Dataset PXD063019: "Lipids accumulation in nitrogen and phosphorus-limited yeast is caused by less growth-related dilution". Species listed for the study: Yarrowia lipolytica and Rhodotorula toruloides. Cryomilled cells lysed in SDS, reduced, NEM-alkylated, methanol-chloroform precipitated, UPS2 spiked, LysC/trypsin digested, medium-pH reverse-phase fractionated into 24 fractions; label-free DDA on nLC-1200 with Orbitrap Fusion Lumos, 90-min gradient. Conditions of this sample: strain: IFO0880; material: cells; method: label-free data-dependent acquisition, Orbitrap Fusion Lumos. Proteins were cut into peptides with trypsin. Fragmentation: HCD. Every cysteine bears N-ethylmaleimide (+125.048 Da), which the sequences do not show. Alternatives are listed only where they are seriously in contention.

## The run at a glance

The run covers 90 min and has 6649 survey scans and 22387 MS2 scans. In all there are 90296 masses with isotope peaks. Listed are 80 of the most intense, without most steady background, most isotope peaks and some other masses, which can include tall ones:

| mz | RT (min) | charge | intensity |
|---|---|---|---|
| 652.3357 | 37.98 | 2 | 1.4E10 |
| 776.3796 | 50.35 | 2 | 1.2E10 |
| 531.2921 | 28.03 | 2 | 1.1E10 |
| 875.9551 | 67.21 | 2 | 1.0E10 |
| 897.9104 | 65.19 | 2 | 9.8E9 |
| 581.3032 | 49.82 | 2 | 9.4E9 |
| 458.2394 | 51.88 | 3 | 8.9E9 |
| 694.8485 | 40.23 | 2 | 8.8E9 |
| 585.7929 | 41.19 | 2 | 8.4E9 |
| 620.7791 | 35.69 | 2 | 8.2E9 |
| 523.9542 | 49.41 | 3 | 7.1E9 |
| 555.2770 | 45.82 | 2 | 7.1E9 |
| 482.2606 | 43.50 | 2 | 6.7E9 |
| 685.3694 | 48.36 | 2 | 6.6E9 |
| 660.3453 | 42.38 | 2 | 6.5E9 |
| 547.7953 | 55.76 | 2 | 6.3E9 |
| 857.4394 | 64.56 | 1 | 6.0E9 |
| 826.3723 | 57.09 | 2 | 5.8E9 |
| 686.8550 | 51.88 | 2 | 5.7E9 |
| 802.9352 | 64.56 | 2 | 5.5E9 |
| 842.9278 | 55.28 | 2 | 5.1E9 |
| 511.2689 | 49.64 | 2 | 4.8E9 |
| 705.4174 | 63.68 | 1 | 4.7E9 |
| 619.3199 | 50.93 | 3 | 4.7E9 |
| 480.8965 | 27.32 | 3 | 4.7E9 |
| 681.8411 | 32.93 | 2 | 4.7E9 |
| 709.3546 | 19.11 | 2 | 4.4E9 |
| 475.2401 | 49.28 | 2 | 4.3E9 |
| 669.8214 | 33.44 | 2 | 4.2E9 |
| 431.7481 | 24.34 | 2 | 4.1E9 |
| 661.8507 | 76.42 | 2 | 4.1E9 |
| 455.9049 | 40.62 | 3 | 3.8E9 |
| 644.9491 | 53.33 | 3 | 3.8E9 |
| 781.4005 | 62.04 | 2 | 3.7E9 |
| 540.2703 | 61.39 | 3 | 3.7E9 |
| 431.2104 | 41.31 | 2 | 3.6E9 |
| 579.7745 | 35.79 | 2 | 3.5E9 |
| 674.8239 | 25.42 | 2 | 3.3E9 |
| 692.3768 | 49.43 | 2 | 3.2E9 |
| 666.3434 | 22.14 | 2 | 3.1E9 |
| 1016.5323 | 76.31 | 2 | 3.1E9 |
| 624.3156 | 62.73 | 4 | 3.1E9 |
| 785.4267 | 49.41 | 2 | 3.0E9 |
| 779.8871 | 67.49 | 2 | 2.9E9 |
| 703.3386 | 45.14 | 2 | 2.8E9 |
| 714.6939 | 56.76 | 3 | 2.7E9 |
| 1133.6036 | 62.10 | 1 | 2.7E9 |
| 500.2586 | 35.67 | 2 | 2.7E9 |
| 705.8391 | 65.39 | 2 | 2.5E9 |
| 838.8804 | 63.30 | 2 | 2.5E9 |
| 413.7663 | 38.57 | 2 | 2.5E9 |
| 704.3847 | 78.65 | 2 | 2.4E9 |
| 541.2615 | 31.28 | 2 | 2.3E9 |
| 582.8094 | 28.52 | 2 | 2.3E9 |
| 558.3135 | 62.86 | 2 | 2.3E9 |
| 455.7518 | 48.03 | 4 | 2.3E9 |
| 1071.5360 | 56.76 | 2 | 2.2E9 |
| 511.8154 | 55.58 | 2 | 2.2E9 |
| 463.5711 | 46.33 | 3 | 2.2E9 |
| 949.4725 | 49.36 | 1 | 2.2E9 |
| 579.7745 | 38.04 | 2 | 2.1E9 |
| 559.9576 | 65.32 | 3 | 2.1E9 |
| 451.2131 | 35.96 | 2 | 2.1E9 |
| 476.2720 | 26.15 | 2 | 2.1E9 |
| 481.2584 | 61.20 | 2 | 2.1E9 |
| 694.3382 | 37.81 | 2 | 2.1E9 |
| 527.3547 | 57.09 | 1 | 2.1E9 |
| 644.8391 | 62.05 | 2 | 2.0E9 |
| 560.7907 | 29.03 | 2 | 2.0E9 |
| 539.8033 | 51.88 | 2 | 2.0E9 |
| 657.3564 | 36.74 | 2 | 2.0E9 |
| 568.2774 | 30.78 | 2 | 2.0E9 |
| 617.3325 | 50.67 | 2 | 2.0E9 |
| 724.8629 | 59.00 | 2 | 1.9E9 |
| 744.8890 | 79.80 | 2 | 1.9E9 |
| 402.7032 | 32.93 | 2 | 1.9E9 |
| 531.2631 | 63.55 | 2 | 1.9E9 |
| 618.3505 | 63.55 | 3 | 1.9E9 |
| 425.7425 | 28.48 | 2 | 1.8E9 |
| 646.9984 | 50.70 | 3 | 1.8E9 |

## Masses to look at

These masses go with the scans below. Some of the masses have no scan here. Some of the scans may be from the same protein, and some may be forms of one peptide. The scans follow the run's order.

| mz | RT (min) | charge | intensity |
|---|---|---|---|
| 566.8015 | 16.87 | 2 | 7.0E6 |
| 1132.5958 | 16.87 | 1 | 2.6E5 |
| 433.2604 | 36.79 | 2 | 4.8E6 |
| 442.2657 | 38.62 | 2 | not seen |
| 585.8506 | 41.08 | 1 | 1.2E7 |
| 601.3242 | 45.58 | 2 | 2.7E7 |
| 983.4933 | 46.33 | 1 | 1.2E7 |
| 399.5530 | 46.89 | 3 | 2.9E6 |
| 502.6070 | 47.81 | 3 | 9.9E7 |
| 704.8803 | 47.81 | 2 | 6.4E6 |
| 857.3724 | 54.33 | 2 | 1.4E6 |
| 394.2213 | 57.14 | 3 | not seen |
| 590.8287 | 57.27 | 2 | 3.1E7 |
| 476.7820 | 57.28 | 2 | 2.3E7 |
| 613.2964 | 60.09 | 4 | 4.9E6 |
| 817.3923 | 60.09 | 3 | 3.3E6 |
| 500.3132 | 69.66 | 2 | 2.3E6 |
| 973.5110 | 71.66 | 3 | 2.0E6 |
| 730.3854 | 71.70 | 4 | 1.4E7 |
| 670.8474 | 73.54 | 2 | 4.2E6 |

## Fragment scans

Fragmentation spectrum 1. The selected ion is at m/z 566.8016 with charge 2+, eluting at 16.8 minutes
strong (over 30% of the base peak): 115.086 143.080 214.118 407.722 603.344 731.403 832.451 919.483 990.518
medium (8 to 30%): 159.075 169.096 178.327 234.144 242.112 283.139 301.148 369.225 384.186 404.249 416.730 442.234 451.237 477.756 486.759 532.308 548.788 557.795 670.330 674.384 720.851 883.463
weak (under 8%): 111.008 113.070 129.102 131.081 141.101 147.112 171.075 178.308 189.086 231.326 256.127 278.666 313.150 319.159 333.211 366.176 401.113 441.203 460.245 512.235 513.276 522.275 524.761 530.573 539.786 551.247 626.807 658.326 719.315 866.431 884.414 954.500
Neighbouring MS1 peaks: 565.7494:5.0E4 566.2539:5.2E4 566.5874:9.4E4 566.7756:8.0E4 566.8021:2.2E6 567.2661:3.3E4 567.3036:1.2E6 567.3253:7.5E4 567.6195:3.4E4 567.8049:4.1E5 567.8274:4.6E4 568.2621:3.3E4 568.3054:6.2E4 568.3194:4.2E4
Ions assigned:
- y1 +K, 147.112
- y2 +S, 234.144
- y3 +V, 333.211
- y4 +A, 404.249
- y5 +Q, 532.308
- y6 +A, 603.344
- y7 +A, 674.384
- y8 +G, 731.403
- y9 +T, 832.451
- y9++, 416.730
- y10 +S, 919.483
- y10++, 460.245
- y11 +A, 990.518
- b2 +AA, 143.080
- b3 +A, 214.118
- b4 +S, 301.148
- y1-H2O, 129.102
- y9-H2O++, 407.722
- y10-H2O++, 451.237
- y11-H2O++, 486.759
- y12-H2O++, 522.275
- b4-H2O, 283.139
- b5-H2O, 384.186
- b6-H2O, 441.203
- a2, 115.086
- prec-H2O++, 557.795
- internal-AS-CO, 131.081
- internal-AS, 159.075
- internal-ST-H2O, 171.075
- internal-ST, 189.086
Best hit: AAASTGAAQAVSK
P(correct): 0.99
From: Mitochondrial carrier domain-containing protein (AAT19DRAFT_8889, A0A2T0AIH6)

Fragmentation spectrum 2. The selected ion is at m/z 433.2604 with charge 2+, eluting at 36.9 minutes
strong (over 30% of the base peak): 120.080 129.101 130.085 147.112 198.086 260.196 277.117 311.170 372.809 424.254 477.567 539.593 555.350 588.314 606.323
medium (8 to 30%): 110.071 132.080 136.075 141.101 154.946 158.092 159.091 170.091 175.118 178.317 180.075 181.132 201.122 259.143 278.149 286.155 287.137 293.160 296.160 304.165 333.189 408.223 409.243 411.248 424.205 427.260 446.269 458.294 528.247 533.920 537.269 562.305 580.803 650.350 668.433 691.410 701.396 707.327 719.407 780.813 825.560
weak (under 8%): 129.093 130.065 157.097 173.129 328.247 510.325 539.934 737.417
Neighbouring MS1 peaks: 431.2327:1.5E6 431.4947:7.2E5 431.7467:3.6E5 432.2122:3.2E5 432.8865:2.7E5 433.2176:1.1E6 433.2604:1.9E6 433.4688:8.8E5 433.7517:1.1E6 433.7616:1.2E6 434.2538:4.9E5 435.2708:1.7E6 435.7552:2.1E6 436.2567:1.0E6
Ions assigned:
- y1 +K, 147.112
- y2 +L, 260.196
- y4 +PT, 458.294
- y5 +P, 555.350
- y6 +L, 668.433
- b2 +QS[Dehydrated], 198.086
- b3 +L, 311.170
- b4 +P, 408.223
- b6 +PT, 606.323
- b7 +L, 719.407
- y1-H2O, 129.101
- y1-NH3, 130.085
- b2-H2O, 180.075
- b3-H2O, 293.160
- b6-H2O, 588.314
- b7-H2O, 701.396
- a2, 170.091
- a7, 691.410
- prec-H2O++, 424.254
- internal-PPT-H2O, 278.149
- internal-PPT, 296.160
- internal-LPPT, 409.243
Best hit: QS[Dehydrated]LPPTLK
P(correct): 0.90
From: Ribosomal protein L38e (Rt10032_c12g4798, A0A511KK78)

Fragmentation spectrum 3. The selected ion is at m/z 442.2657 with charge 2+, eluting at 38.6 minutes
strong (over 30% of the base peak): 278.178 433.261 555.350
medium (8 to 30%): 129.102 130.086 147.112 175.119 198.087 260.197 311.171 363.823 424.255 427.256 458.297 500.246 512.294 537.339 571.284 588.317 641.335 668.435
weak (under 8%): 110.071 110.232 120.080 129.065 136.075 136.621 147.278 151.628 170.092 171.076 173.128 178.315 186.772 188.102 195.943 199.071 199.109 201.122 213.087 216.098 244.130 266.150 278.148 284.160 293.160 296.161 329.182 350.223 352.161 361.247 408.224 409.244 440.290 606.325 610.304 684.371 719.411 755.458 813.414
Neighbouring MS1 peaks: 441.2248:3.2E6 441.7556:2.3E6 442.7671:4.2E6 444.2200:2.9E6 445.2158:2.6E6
Compared with scan 2, this peptide measures about 18.01 Da heavier. The peaks in common include scan 2's y1, y2, y4, y5 and y6. Shifted by that mass: that scan's b2 to 216.098, b3 to 329.182.
Ions assigned:
- y1 +K, 147.112
- y2 +L, 260.197
- y3 +T, 361.247
- y4 +P, 458.297
- y5 +P, 555.350
- y5++, 278.178
- y6 +L, 668.435
- b2 +QS, 216.098
- b3 +L, 329.182
- y1-H2O, 129.102
- y1-NH3, 130.086
- y4-H2O, 440.290
- y5-H2O, 537.339
- b2-H2O, 198.087
- b2-NH3, 199.071
- b3-H2O, 311.171
- b4-H2O, 408.224
- b6-H2O, 606.325
- b7-H2O, 719.411
- a2, 188.102
- prec-H2O++, 433.261
- internal-SL-CO, 173.128
- internal-PT, 199.109
- internal-SL, 201.122
- internal-PPT-H2O, 278.148
- internal-PPT, 296.161
- internal-LPPT, 409.244
Best hit: QSLPPTLK
P(correct): 0.99
From: Ribosomal protein L38e (Rt10032_c12g4798, A0A511KK78)
Probably mixed in: DRIDAIESLHR, charge 3, m/z 442.24; its peaks: y1 175.119, b4 500.246, y4 512.294, b5 571.284, y5 641.335, b6 684.371, b7 813.414

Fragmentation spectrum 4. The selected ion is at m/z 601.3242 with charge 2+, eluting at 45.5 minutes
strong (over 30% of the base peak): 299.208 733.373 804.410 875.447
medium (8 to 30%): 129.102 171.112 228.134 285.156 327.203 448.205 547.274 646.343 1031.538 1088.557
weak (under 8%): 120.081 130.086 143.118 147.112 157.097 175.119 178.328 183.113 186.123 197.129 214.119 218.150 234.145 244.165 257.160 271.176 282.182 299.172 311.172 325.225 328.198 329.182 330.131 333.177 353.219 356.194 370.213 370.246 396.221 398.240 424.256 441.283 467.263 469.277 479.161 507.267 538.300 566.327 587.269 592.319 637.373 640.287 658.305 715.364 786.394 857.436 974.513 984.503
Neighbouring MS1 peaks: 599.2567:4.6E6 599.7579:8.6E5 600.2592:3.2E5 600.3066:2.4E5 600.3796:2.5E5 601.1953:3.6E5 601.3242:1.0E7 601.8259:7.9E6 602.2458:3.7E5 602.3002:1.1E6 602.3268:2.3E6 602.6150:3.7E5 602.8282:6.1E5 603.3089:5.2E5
Ions assigned:
- y1 +K, 147.112
- y2 +A, 218.150
- y3 +D, 333.177
- y4 +D, 448.205
- y5 +V, 547.274
- y6 +V, 646.343
- y7 +S, 733.373
- y8 +A, 804.410
- y9 +A, 875.447
- y10 +V, 974.513
- y11 +G, 1031.538
- y12 +G, 1088.557
- b2 +LG, 171.112
- b3 +G, 228.134
- b4 +V, 327.203
- b5 +A, 398.240
- b6 +A, 469.277
- b11, 984.503
- y1-H2O, 129.102
- y1-NH3, 130.086
- y7-H2O, 715.364
- y8-H2O, 786.394
- y9-H2O, 857.436
- y11-H2O++, 507.267
- b7-H2O, 538.300
- b8-H2O, 637.373
- a2, 143.118
- a4, 299.208
- a5, 370.246
- a6, 441.283
- prec-H2O++, 592.319
- internal-GV, 157.097
- internal-GGV, 214.119
- internal-GGVA, 285.156
- internal-GVAA, 299.172
- internal-VAAS, 329.182
- internal-VDD, 330.131
Best hit: LGGVAASVVDDAK
P(correct): 0.99
From: Mitochondrial carrier domain-containing protein (AAT19DRAFT_8889, A0A2T0AIH6)

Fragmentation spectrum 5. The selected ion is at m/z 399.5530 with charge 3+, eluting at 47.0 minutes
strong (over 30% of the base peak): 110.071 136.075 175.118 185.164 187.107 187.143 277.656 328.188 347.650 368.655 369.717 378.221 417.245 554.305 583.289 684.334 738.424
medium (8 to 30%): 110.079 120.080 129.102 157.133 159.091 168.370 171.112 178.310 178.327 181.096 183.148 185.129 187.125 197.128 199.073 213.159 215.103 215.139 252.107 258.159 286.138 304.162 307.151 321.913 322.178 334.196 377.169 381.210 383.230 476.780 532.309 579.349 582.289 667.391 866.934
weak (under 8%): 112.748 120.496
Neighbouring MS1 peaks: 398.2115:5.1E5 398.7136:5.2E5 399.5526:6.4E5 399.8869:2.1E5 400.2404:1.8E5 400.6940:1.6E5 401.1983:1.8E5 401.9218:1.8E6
Ions assigned:
- y1 +R, 175.118
- y2 +E, 304.162
- y3 +L, 417.245
- y4 +H, 554.305
- y4++, 277.656
- y5 +I, 667.391
- y5++, 334.196
- y6 +A, 738.424
- y6++, 369.717
- y8++ +TI, 476.780
- b2-CH4SO, 181.096
- b6-CH4SO, 579.349
- prec-CH4SO+++, 378.221
- internal-PTIA, 383.230
- immonium H, 110.071
Best hit: M[Oxidation]PTIAIHLER
P(correct): 0.99
From: aspartyl aminopeptidase (FGENESH: predicted gene_9.382, A0A0K3CL40)

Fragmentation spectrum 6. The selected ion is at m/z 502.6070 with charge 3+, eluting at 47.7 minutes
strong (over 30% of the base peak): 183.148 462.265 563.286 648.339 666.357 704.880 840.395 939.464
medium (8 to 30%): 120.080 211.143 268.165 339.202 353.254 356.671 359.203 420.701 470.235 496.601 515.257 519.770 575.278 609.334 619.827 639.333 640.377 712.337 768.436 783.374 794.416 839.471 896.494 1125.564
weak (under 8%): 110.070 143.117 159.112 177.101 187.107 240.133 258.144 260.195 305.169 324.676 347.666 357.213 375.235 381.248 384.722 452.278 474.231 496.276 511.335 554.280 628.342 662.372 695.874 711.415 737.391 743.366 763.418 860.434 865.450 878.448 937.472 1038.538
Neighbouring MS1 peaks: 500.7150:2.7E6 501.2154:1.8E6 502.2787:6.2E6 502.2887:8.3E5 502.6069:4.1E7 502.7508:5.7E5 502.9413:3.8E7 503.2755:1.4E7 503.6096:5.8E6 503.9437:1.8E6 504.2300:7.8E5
Ions assigned:
- y3 +SPR, 359.203
- y4 +D, 474.231
- y5 +T, 575.278
- y6 +H, 712.337
- y6++, 356.671
- y7 +A, 783.374
- y8 +G, 840.395
- y8++, 420.701
- y9 +V, 939.464
- y9++, 470.235
- y10 +V, 1038.538
- y10++, 519.770
- y11 +S, 1125.564
- y11++, 563.286
- y12++ +I, 619.827
- y13++ +G, 648.339
- y14++ +L, 704.880
- b2 +PL, 211.143
- b3 +G, 268.165
- b4 +I, 381.248
- b14++, 666.357
- y6-H2O++, 347.666
- y11-H2O++, 554.280
- y13-H2O++, 639.333
- y14-H2O++, 695.874
- a2, 183.148
- a4, 353.254
- prec-H2O+++, 496.601
- internal-SV-CO, 159.112
- internal-SV, 187.107
- internal-GIS-H2O, 240.133
- internal-GIS, 258.144
- internal-GISV, 357.213
- immonium H, 110.070
Best hit: PLGISVVGAHTDSPR
P(correct): 0.99
From: aspartyl aminopeptidase (FGENESH: predicted gene_9.382, A0A0K3CL40)

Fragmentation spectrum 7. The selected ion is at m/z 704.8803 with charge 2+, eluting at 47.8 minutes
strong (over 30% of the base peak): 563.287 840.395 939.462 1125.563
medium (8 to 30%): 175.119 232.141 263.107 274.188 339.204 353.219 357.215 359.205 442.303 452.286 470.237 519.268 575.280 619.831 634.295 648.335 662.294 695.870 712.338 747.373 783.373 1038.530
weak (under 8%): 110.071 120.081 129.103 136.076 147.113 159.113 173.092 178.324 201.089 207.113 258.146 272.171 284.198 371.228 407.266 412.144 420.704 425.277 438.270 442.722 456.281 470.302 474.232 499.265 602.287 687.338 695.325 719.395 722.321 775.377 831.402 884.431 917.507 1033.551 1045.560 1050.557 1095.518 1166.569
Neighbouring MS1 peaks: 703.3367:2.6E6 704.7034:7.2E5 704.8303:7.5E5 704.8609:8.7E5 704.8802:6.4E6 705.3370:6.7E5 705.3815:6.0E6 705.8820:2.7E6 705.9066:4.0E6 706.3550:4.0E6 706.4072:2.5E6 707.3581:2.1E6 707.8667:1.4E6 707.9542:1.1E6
Relative to scan 6, the neutral mass is about 97.05 Da lighter. The two peak together, so the shorter may have broken off the longer in the ion source. The peaks in common include that scan's y8++, y9, y9++, y10, y11, y11++, y12++ and y13++. Moved by the same mass: that scan's b4 to 284.198 (b3 here).
Ions assigned:
- y1 +R, 175.119
- y2 +P, 272.171
- y3 +S, 359.205
- y4 +D, 474.232
- y5 +T, 575.280
- y6 +H, 712.338
- y7 +A, 783.373
- y8 +G, 840.395
- y8++, 420.704
- y9 +V, 939.462
- y9++, 470.237
- y10 +V, 1038.530
- y11 +S, 1125.563
- y11++, 563.287
- y12++ +I, 619.831
- y13++ +G, 648.335
- b3 +LGI, 284.198
- b4 +S, 371.228
- b5 +V, 470.302
- b11, 1050.557
- b4-H2O, 353.219
- b5-H2O, 452.286
- b10-H2O, 917.507
- a5, 442.303
- prec-H2O++, 695.870
- internal-GIS, 258.146
- internal-GISV, 357.215
- immonium H, 110.071
Best hit: LGISVVGAHTDSPR
P(correct): 0.99
From: aspartyl aminopeptidase (FGENESH: predicted gene_9.382, A0A0K3CL40)

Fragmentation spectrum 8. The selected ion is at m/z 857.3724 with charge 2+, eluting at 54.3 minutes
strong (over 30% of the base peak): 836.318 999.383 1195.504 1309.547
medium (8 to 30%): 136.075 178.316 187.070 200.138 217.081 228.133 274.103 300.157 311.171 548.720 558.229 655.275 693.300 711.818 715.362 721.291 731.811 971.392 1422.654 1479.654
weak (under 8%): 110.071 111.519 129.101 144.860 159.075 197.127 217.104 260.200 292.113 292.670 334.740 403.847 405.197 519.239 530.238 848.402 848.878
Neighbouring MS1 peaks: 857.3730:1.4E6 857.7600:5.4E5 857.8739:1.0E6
Ions assigned:
- y3 +GES, 292.113
- y4 +L, 405.197
- y5 +N, 519.239
- y7 +PV, 715.362
- b5, 558.229
- b6 +Y, 721.291
- b7 +D, 836.318
- b8 +Y, 999.383
- b9++ +P, 548.720
- b10 +V, 1195.504
- b11 +N, 1309.547
- b11++, 655.275
- b12++ +L, 711.818
- b13 +G, 1479.654
- y2-H2O, 217.081
- y3-H2O, 274.103
- b13-NH3++, 731.811
- a5, 530.238
- a6, 693.300
- a8, 971.392
- internal-EG-CO, 159.075
- internal-EG, 187.070
- internal-PV, 197.127
- internal-NL-CO, 200.138
- internal-NL, 228.133
- internal-LGE, 300.157
- internal-PVN, 311.171
- immonium H, 110.071
- immonium Y, 136.075
Best hit: AYEGHYDYPVNLGES
P(correct): 0.99
From: Cytoplasmic protein (AAT19DRAFT_16726, A0A2T0A457)

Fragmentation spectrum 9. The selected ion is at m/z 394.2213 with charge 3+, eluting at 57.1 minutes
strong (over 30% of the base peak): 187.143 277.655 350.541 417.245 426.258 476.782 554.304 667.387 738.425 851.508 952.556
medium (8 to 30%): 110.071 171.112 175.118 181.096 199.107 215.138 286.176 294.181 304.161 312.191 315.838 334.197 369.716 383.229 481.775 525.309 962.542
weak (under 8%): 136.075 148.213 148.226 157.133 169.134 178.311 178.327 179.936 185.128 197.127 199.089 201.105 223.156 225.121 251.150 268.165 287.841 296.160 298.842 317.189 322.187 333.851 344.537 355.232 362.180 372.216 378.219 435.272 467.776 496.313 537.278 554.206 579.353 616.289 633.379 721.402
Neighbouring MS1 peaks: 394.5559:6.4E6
Relative to scan 5, this peptide measures about 16.00 Da lighter. The peaks in common include that scan's y3, y4, y4++, y5, y5++, y6, y6++ and y8++.
Ions assigned:
- y1 +R, 175.118
- y2 +E, 304.161
- y3 +L, 417.245
- y4 +H, 554.304
- y4++, 277.655
- y5 +I, 667.387
- y5++, 334.197
- y6 +A, 738.425
- y6++, 369.716
- y7 +I, 851.508
- y7++, 426.258
- y8 +T, 952.556
- y8++, 476.782
- y9++ +P, 525.309
- y9+++, 350.541
- y4-NH3, 537.278
- y6-NH3, 721.402
- y8-H2O++, 467.776
- a2, 201.105
- internal-IA-CO, 157.133
- internal-PT-CO, 171.112
- internal-PT-H2O, 181.096
- internal-IA, 185.128
- internal-TI-CO, 187.143
- internal-TI-H2O, 197.127
- internal-PT, 199.107
- internal-TI, 215.138
- internal-IH-CO, 223.156
- internal-IH, 251.150
- internal-TIA-H2O, 268.165
- internal-TIA, 286.176
- internal-PTI-H2O, 294.181
- internal-PTI, 312.191
- internal-AIH, 322.187
- internal-PTIA, 383.229
- internal-IAIH, 435.272
- internal-PTIAI, 496.313
- immonium H, 110.071
Best hit: MPTIAIHLER
P(correct): 0.99
From: aspartyl aminopeptidase (FGENESH: predicted gene_9.382, A0A0K3CL40)

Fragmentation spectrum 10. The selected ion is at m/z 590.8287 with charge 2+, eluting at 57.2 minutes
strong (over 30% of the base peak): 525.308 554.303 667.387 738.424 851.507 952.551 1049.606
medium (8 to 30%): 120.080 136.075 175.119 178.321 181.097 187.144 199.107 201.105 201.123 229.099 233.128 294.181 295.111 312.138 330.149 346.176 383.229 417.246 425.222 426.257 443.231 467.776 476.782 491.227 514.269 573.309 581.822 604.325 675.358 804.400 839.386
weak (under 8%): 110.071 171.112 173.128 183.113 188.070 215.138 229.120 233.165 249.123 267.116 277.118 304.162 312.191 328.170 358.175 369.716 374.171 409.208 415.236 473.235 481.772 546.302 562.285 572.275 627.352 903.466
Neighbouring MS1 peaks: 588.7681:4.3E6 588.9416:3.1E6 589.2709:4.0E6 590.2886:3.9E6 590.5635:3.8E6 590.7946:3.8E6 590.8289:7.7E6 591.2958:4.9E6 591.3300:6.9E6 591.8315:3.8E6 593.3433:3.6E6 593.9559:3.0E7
The same neutral mass as scan 9, at another charge and at about the same time. Shared peaks include that scan's y5, y6, y6++, y7, y7++, y8, y8++ and y9++.
Ions assigned:
- y1 +R, 175.119
- y2 +E, 304.162
- y3 +L, 417.246
- y4 +H, 554.303
- y5 +I, 667.387
- y6 +A, 738.424
- y6++, 369.716
- y7 +I, 851.507
- y7++, 426.257
- y8 +T, 952.551
- y8++, 476.782
- y9 +P, 1049.606
- y9++, 525.308
- b2 +MP, 229.099
- b3 +T, 330.149
- b4 +I, 443.231
- b5 +A, 514.269
- b6 +I, 627.352
- y8-H2O++, 467.776
- b3-H2O, 312.138
- b4-H2O, 425.222
- a2, 201.105
- a4, 415.236
- prec-H2O++, 581.822
- internal-PT-CO, 171.112
- internal-PT-H2O, 181.097
- internal-TI-CO, 187.144
- internal-PT, 199.107
- internal-TI, 215.138
- internal-PTI-H2O, 294.181
- internal-PTI, 312.191
- internal-PTIA, 383.229
- immonium H, 110.071
Best hit: MPTIAIHLER
P(correct): 0.99
From: aspartyl aminopeptidase (FGENESH: predicted gene_9.382, A0A0K3CL40)

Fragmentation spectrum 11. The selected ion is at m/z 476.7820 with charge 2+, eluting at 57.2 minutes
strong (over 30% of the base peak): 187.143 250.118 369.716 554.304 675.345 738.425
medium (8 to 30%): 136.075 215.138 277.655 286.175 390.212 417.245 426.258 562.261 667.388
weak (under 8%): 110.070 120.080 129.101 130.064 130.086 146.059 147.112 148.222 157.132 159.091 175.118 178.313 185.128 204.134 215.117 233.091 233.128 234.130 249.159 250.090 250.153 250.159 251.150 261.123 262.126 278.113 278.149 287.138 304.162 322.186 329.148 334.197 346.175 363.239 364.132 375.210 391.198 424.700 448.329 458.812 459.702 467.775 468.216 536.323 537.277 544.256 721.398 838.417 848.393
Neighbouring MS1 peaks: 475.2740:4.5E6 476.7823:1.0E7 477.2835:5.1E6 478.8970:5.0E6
Relative to scan 9, the neutral mass is about 228.09 Da lighter. Recurring here: that scan's y3, y4, y4++, y5, y5++, y6, y6++ and y7++.
Ions assigned:
- y1 +R, 175.118
- y2 +E, 304.162
- y3 +L, 417.245
- y4 +H, 554.304
- y4++, 277.655
- y5 +I, 667.388
- y5++, 334.197
- y6 +A, 738.425
- y6++, 369.716
- y7++ +I, 426.258
- b2 +TI, 215.138
- b3 +A, 286.175
- b5 +IH, 536.323
- y2-NH3, 287.138
- y4-NH3, 537.277
- y6-NH3, 721.398
- a2, 187.143
- prec-H2O++, 467.775
- internal-IA-CO, 157.132
- internal-IA, 185.128
- internal-IH, 251.150
- internal-AIH, 322.186
- immonium H, 110.070
Best hit: TIAIHLER
P(correct): 0.99
From: aspartyl aminopeptidase (FGENESH: predicted gene_9.382, A0A0K3CL40)

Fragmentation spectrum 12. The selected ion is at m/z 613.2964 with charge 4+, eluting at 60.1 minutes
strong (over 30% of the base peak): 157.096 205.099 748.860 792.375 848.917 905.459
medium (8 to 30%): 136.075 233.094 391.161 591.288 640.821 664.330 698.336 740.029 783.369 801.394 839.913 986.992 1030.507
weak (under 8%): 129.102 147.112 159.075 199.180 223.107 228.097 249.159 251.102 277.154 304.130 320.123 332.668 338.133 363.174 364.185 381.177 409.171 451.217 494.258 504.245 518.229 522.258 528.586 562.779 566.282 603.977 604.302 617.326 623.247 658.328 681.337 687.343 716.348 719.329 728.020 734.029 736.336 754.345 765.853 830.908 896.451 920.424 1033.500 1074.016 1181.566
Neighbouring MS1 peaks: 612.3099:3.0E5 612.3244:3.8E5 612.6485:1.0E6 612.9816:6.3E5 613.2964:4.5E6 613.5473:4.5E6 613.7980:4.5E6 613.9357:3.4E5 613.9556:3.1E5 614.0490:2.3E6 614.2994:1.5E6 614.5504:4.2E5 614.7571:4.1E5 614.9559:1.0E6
Ions assigned:
- y1 +K, 147.112
- y6, 664.330
- y6++, 332.668
- y7 +H, 801.394
- y10++ +HSV, 562.779
- y11 +G, 1181.566
- y11++, 591.288
- y12++ +V, 640.821
- y13++ +D, 698.336
- y14++ +T, 748.860
- y15++ +S, 792.375
- y15+++, 528.586
- y16++ +L, 848.917
- y16+++, 566.282
- y17++ +L, 905.459
- y17+++, 603.977
- y18++ +Y, 986.992
- y18+++, 658.328
- y19++ +S, 1030.507
- y19+++, 687.343
- y20++ +S, 1074.016
- y20+++, 716.348
- y21+++ +A, 740.029
- b2 +TM, 233.094
- b3 +A, 304.130
- b4 +S, 391.161
- b7 +SYL, 754.345
- y1-H2O, 129.102
- y7-H2O, 783.369
- y16-H2O++, 839.913
- y17-H2O++, 896.451
- b6-H2O, 623.247
- b7-H2O, 736.336
- a2, 205.099
- internal-VG, 157.096
- internal-AS, 159.075
- internal-SY-CO, 223.107
- internal-YL-CO, 249.159
- internal-SY, 251.102
- internal-YL, 277.154
- internal-SSY-H2O, 320.123
- internal-SSY, 338.133
- internal-SYL, 364.185
- internal-ASSY, 409.171
- internal-SSYL, 451.217
- immonium Y, 136.075
Best hit: TMASSYLLSTDVGHSVHPGFTDK
P(correct): 0.99
From: aspartyl aminopeptidase (FGENESH: predicted gene_9.382, A0A0K3CL40)

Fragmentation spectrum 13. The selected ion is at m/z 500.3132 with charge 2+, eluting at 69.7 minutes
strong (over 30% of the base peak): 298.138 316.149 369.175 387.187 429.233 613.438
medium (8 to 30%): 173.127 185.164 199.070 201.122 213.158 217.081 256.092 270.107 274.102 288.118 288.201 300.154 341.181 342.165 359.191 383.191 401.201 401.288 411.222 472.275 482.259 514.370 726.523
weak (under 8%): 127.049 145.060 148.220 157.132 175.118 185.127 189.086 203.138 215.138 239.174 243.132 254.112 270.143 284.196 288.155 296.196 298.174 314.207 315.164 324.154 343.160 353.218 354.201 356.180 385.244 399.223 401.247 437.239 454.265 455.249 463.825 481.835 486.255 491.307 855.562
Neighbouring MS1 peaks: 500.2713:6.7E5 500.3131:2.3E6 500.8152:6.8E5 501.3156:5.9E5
Ions assigned:
- y1 +R, 175.118
- y2 +I, 288.201
- y3 +L, 401.288
- y4 +L, 514.370
- y5 +V, 613.438
- y6 +I, 726.523
- y7 +E, 855.562
- b2 +GS, 145.060
- b3 +E, 274.102
- b4 +I, 387.187
- b5 +V, 486.255
- b2-H2O, 127.049
- b3-H2O, 256.092
- b4-H2O, 369.175
- a4, 359.191
- prec-H2O++, 491.307
- internal-SEIV, 429.233
Best hit: GSEIVLLIR
P(correct): 0.99
From: ferric-chelate reductase (NADPH) (FGENESH: predicted gene_12.111, A0A0K3CNN1)

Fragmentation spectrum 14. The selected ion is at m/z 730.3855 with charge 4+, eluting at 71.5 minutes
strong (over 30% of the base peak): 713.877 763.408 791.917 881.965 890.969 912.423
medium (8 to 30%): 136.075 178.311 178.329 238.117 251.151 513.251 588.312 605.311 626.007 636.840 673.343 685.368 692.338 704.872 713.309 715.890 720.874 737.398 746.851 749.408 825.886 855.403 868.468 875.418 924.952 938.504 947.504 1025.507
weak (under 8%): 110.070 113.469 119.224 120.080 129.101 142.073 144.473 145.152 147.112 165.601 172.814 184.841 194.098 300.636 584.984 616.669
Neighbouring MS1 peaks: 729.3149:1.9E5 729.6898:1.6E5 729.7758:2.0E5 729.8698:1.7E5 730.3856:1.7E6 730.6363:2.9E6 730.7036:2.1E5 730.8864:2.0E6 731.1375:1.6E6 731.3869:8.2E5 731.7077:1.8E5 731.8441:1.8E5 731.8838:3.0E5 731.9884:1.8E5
Ions assigned:
- y1 +K, 147.112
- y6, 605.311
- y7 +S, 692.338
- y8 +Y, 855.403
- y9 +G, 912.423
- y10 +I, 1025.507
- y10++, 513.251
- b2 +IH, 251.151
- b13++, 685.368
- b14++ +G, 713.877
- b15++ +V, 763.408
- b16++ +G, 791.917
- b18++ +PT, 890.969
- b19++ +L, 947.504
- y1-H2O, 129.101
- b14-H2O++, 704.872
- b18-H2O++, 881.965
- b19-H2O++, 938.504
- immonium H, 110.070
- immonium Y, 136.075
Best hit: IHATEGGIRGLYTGVGPTLIGYSMQGAAK
P(correct): 0.90
From: Mitochondrial carrier domain-containing protein (AAT19DRAFT_8889, A0A2T0AIH6)

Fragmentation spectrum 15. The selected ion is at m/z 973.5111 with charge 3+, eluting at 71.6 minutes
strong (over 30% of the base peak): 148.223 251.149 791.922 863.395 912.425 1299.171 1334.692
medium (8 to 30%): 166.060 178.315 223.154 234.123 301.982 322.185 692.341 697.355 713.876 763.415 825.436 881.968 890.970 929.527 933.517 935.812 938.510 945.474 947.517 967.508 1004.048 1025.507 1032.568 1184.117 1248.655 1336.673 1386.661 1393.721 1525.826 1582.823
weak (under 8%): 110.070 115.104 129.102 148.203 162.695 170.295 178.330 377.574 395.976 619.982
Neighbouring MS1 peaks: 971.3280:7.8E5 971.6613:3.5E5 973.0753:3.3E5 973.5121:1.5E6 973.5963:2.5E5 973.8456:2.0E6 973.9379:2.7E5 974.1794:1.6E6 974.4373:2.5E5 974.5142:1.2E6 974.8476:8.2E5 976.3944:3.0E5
Same neutral mass as scan 14, at another charge and at about the same time. The peaks in common include scan 14's b14++, b15++, b16++, b18++, b19++, y7, y9 and y10.
Ions assigned:
- y7, 692.341
- y9 +GY, 912.425
- y10 +I, 1025.507
- y13 +PTL, 1336.673
- y14 +G, 1393.721
- y14++, 697.355
- y24++, 1184.117
- y25++ +E, 1248.655
- y26++ +T, 1299.171
- y27++ +A, 1334.692
- y28+++ +H, 935.812
- b2 +IH, 251.149
- b3 +A, 322.185
- b14++, 713.876
- b15 +V, 1525.826
- b15++, 763.415
- b16 +G, 1582.823
- b16++, 791.922
- b18++ +PT, 890.970
- b19++ +L, 947.517
- b20++ +I, 1004.048
- b21++ +G, 1032.568
- y1-H2O, 129.102
- b18-H2O++, 881.968
- b19-H2O++, 938.510
- a2, 223.154
- prec-H2O+++, 967.508
- immonium H, 110.070
Best hit: IHATEGGIRGLYTGVGPTLIGYSMQGAAK
P(correct): 0.90
From: Mitochondrial carrier domain-containing protein (AAT19DRAFT_8889, A0A2T0AIH6)

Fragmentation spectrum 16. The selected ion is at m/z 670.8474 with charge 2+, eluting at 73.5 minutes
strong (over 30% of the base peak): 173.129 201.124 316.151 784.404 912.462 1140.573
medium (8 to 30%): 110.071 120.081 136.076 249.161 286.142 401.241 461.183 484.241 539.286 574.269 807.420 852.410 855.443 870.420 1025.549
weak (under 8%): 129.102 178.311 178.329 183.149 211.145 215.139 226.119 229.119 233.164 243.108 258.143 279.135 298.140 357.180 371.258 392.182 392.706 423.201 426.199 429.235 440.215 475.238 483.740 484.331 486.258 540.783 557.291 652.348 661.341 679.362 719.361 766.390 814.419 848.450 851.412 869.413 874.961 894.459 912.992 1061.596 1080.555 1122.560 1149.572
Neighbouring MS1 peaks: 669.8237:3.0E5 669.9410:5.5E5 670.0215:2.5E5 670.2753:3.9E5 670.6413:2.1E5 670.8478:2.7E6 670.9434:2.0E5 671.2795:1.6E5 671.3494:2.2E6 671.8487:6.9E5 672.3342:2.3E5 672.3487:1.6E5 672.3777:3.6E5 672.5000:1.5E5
Ions assigned:
- y2 +HS, 243.108
- y4 +SM, 461.183
- y5 +L, 574.269
- y7 +PI, 784.404
- y7++, 392.706
- y8 +A, 855.443
- y9 +G, 912.462
- y10 +I, 1025.549
- y11 +D, 1140.573
- b2 +TV, 201.124
- b3 +D, 316.151
- b4 +I, 429.235
- b5 +G, 486.258
- b6 +A, 557.291
- y7-H2O, 766.390
- y9-H2O, 894.459
- y11-H2O, 1122.560
- b3-H2O, 298.140
- b6-H2O, 539.286
- a2, 173.129
- a4, 401.241
- internal-PI-CO, 183.149
- internal-PI, 211.145
- internal-GAP, 226.119
- internal-DI, 229.119
- internal-DIG, 286.142
- internal-DIGA, 357.180
- internal-PILSMH, 679.362
- immonium H, 110.071
Best hit: TVDIGAPILSMHS
P(correct): 0.99
From: aspartyl aminopeptidase (FGENESH: predicted gene_9.382, A0A0K3CL40)

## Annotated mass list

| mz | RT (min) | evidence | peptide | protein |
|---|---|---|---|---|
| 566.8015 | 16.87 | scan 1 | AAASTGAAQAVSK | Mitochondrial carrier domain-containing protein (A0A2T0AIH6) |
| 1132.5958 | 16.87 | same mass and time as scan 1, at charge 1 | AAASTGAAQAVSK | Mitochondrial carrier domain-containing protein (A0A2T0AIH6) |
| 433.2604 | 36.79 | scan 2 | QS[Dehydrated]LPPTLK | Ribosomal protein L38e (A0A511KK78) |
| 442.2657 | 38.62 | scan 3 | QSLPPTLK | Ribosomal protein L38e (A0A511KK78) |
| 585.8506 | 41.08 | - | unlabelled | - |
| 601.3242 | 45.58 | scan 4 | LGGVAASVVDDAK | Mitochondrial carrier domain-containing protein (A0A2T0AIH6) |
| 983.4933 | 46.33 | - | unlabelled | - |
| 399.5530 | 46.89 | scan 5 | M[Oxidation]PTIAIHLER | aspartyl aminopeptidase (A0A0K3CL40) |
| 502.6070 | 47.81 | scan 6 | PLGISVVGAHTDSPR | aspartyl aminopeptidase (A0A0K3CL40) |
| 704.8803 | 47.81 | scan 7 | LGISVVGAHTDSPR | aspartyl aminopeptidase (A0A0K3CL40) |
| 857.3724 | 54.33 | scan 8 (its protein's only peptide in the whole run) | AYEGHYDYPVNLGES | Cytoplasmic protein (A0A2T0A457) (rests on one peptide) |
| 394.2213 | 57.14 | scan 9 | MPTIAIHLER | aspartyl aminopeptidase (A0A0K3CL40) |
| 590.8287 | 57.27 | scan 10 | MPTIAIHLER | aspartyl aminopeptidase (A0A0K3CL40) |
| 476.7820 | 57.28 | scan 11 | TIAIHLER | aspartyl aminopeptidase (A0A0K3CL40) |
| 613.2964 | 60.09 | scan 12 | TMASSYLLSTDVGHSVHPGFTDK | aspartyl aminopeptidase (A0A0K3CL40) |
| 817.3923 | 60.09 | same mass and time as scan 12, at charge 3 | TMASSYLLSTDVGHSVHPGFTDK | aspartyl aminopeptidase (A0A0K3CL40) |
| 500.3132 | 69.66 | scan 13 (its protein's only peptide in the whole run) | GSEIVLLIR | ferric-chelate reductase (NADPH) (A0A0K3CNN1) (rests on one peptide) |
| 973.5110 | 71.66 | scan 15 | IHATEGGIRGLYTGVGPTLIGYSMQGAAK | Mitochondrial carrier domain-containing protein (A0A2T0AIH6) |
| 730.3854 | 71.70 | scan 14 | IHATEGGIRGLYTGVGPTLIGYSMQGAAK | Mitochondrial carrier domain-containing protein (A0A2T0AIH6) |
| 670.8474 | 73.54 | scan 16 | TVDIGAPILSMHS | aspartyl aminopeptidase (A0A0K3CL40) |

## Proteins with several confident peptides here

- Scans 1, 4, 14 and 15: 3 peptides of Mitochondrial carrier domain-containing protein (AAT19DRAFT_8889, A0A2T0AIH6). These scans cover residues 24-36, 62-74 and 133-161 of its 384 residues.
- Scans 5, 6, 7, 9, 10, 11, 12 and 16: 6 peptides of aspartyl aminopeptidase (FGENESH: predicted gene_9.382, A0A0K3CL40). These scans cover residues 86-100, 168-177, 357-379 and 449-461 of its 496 residues.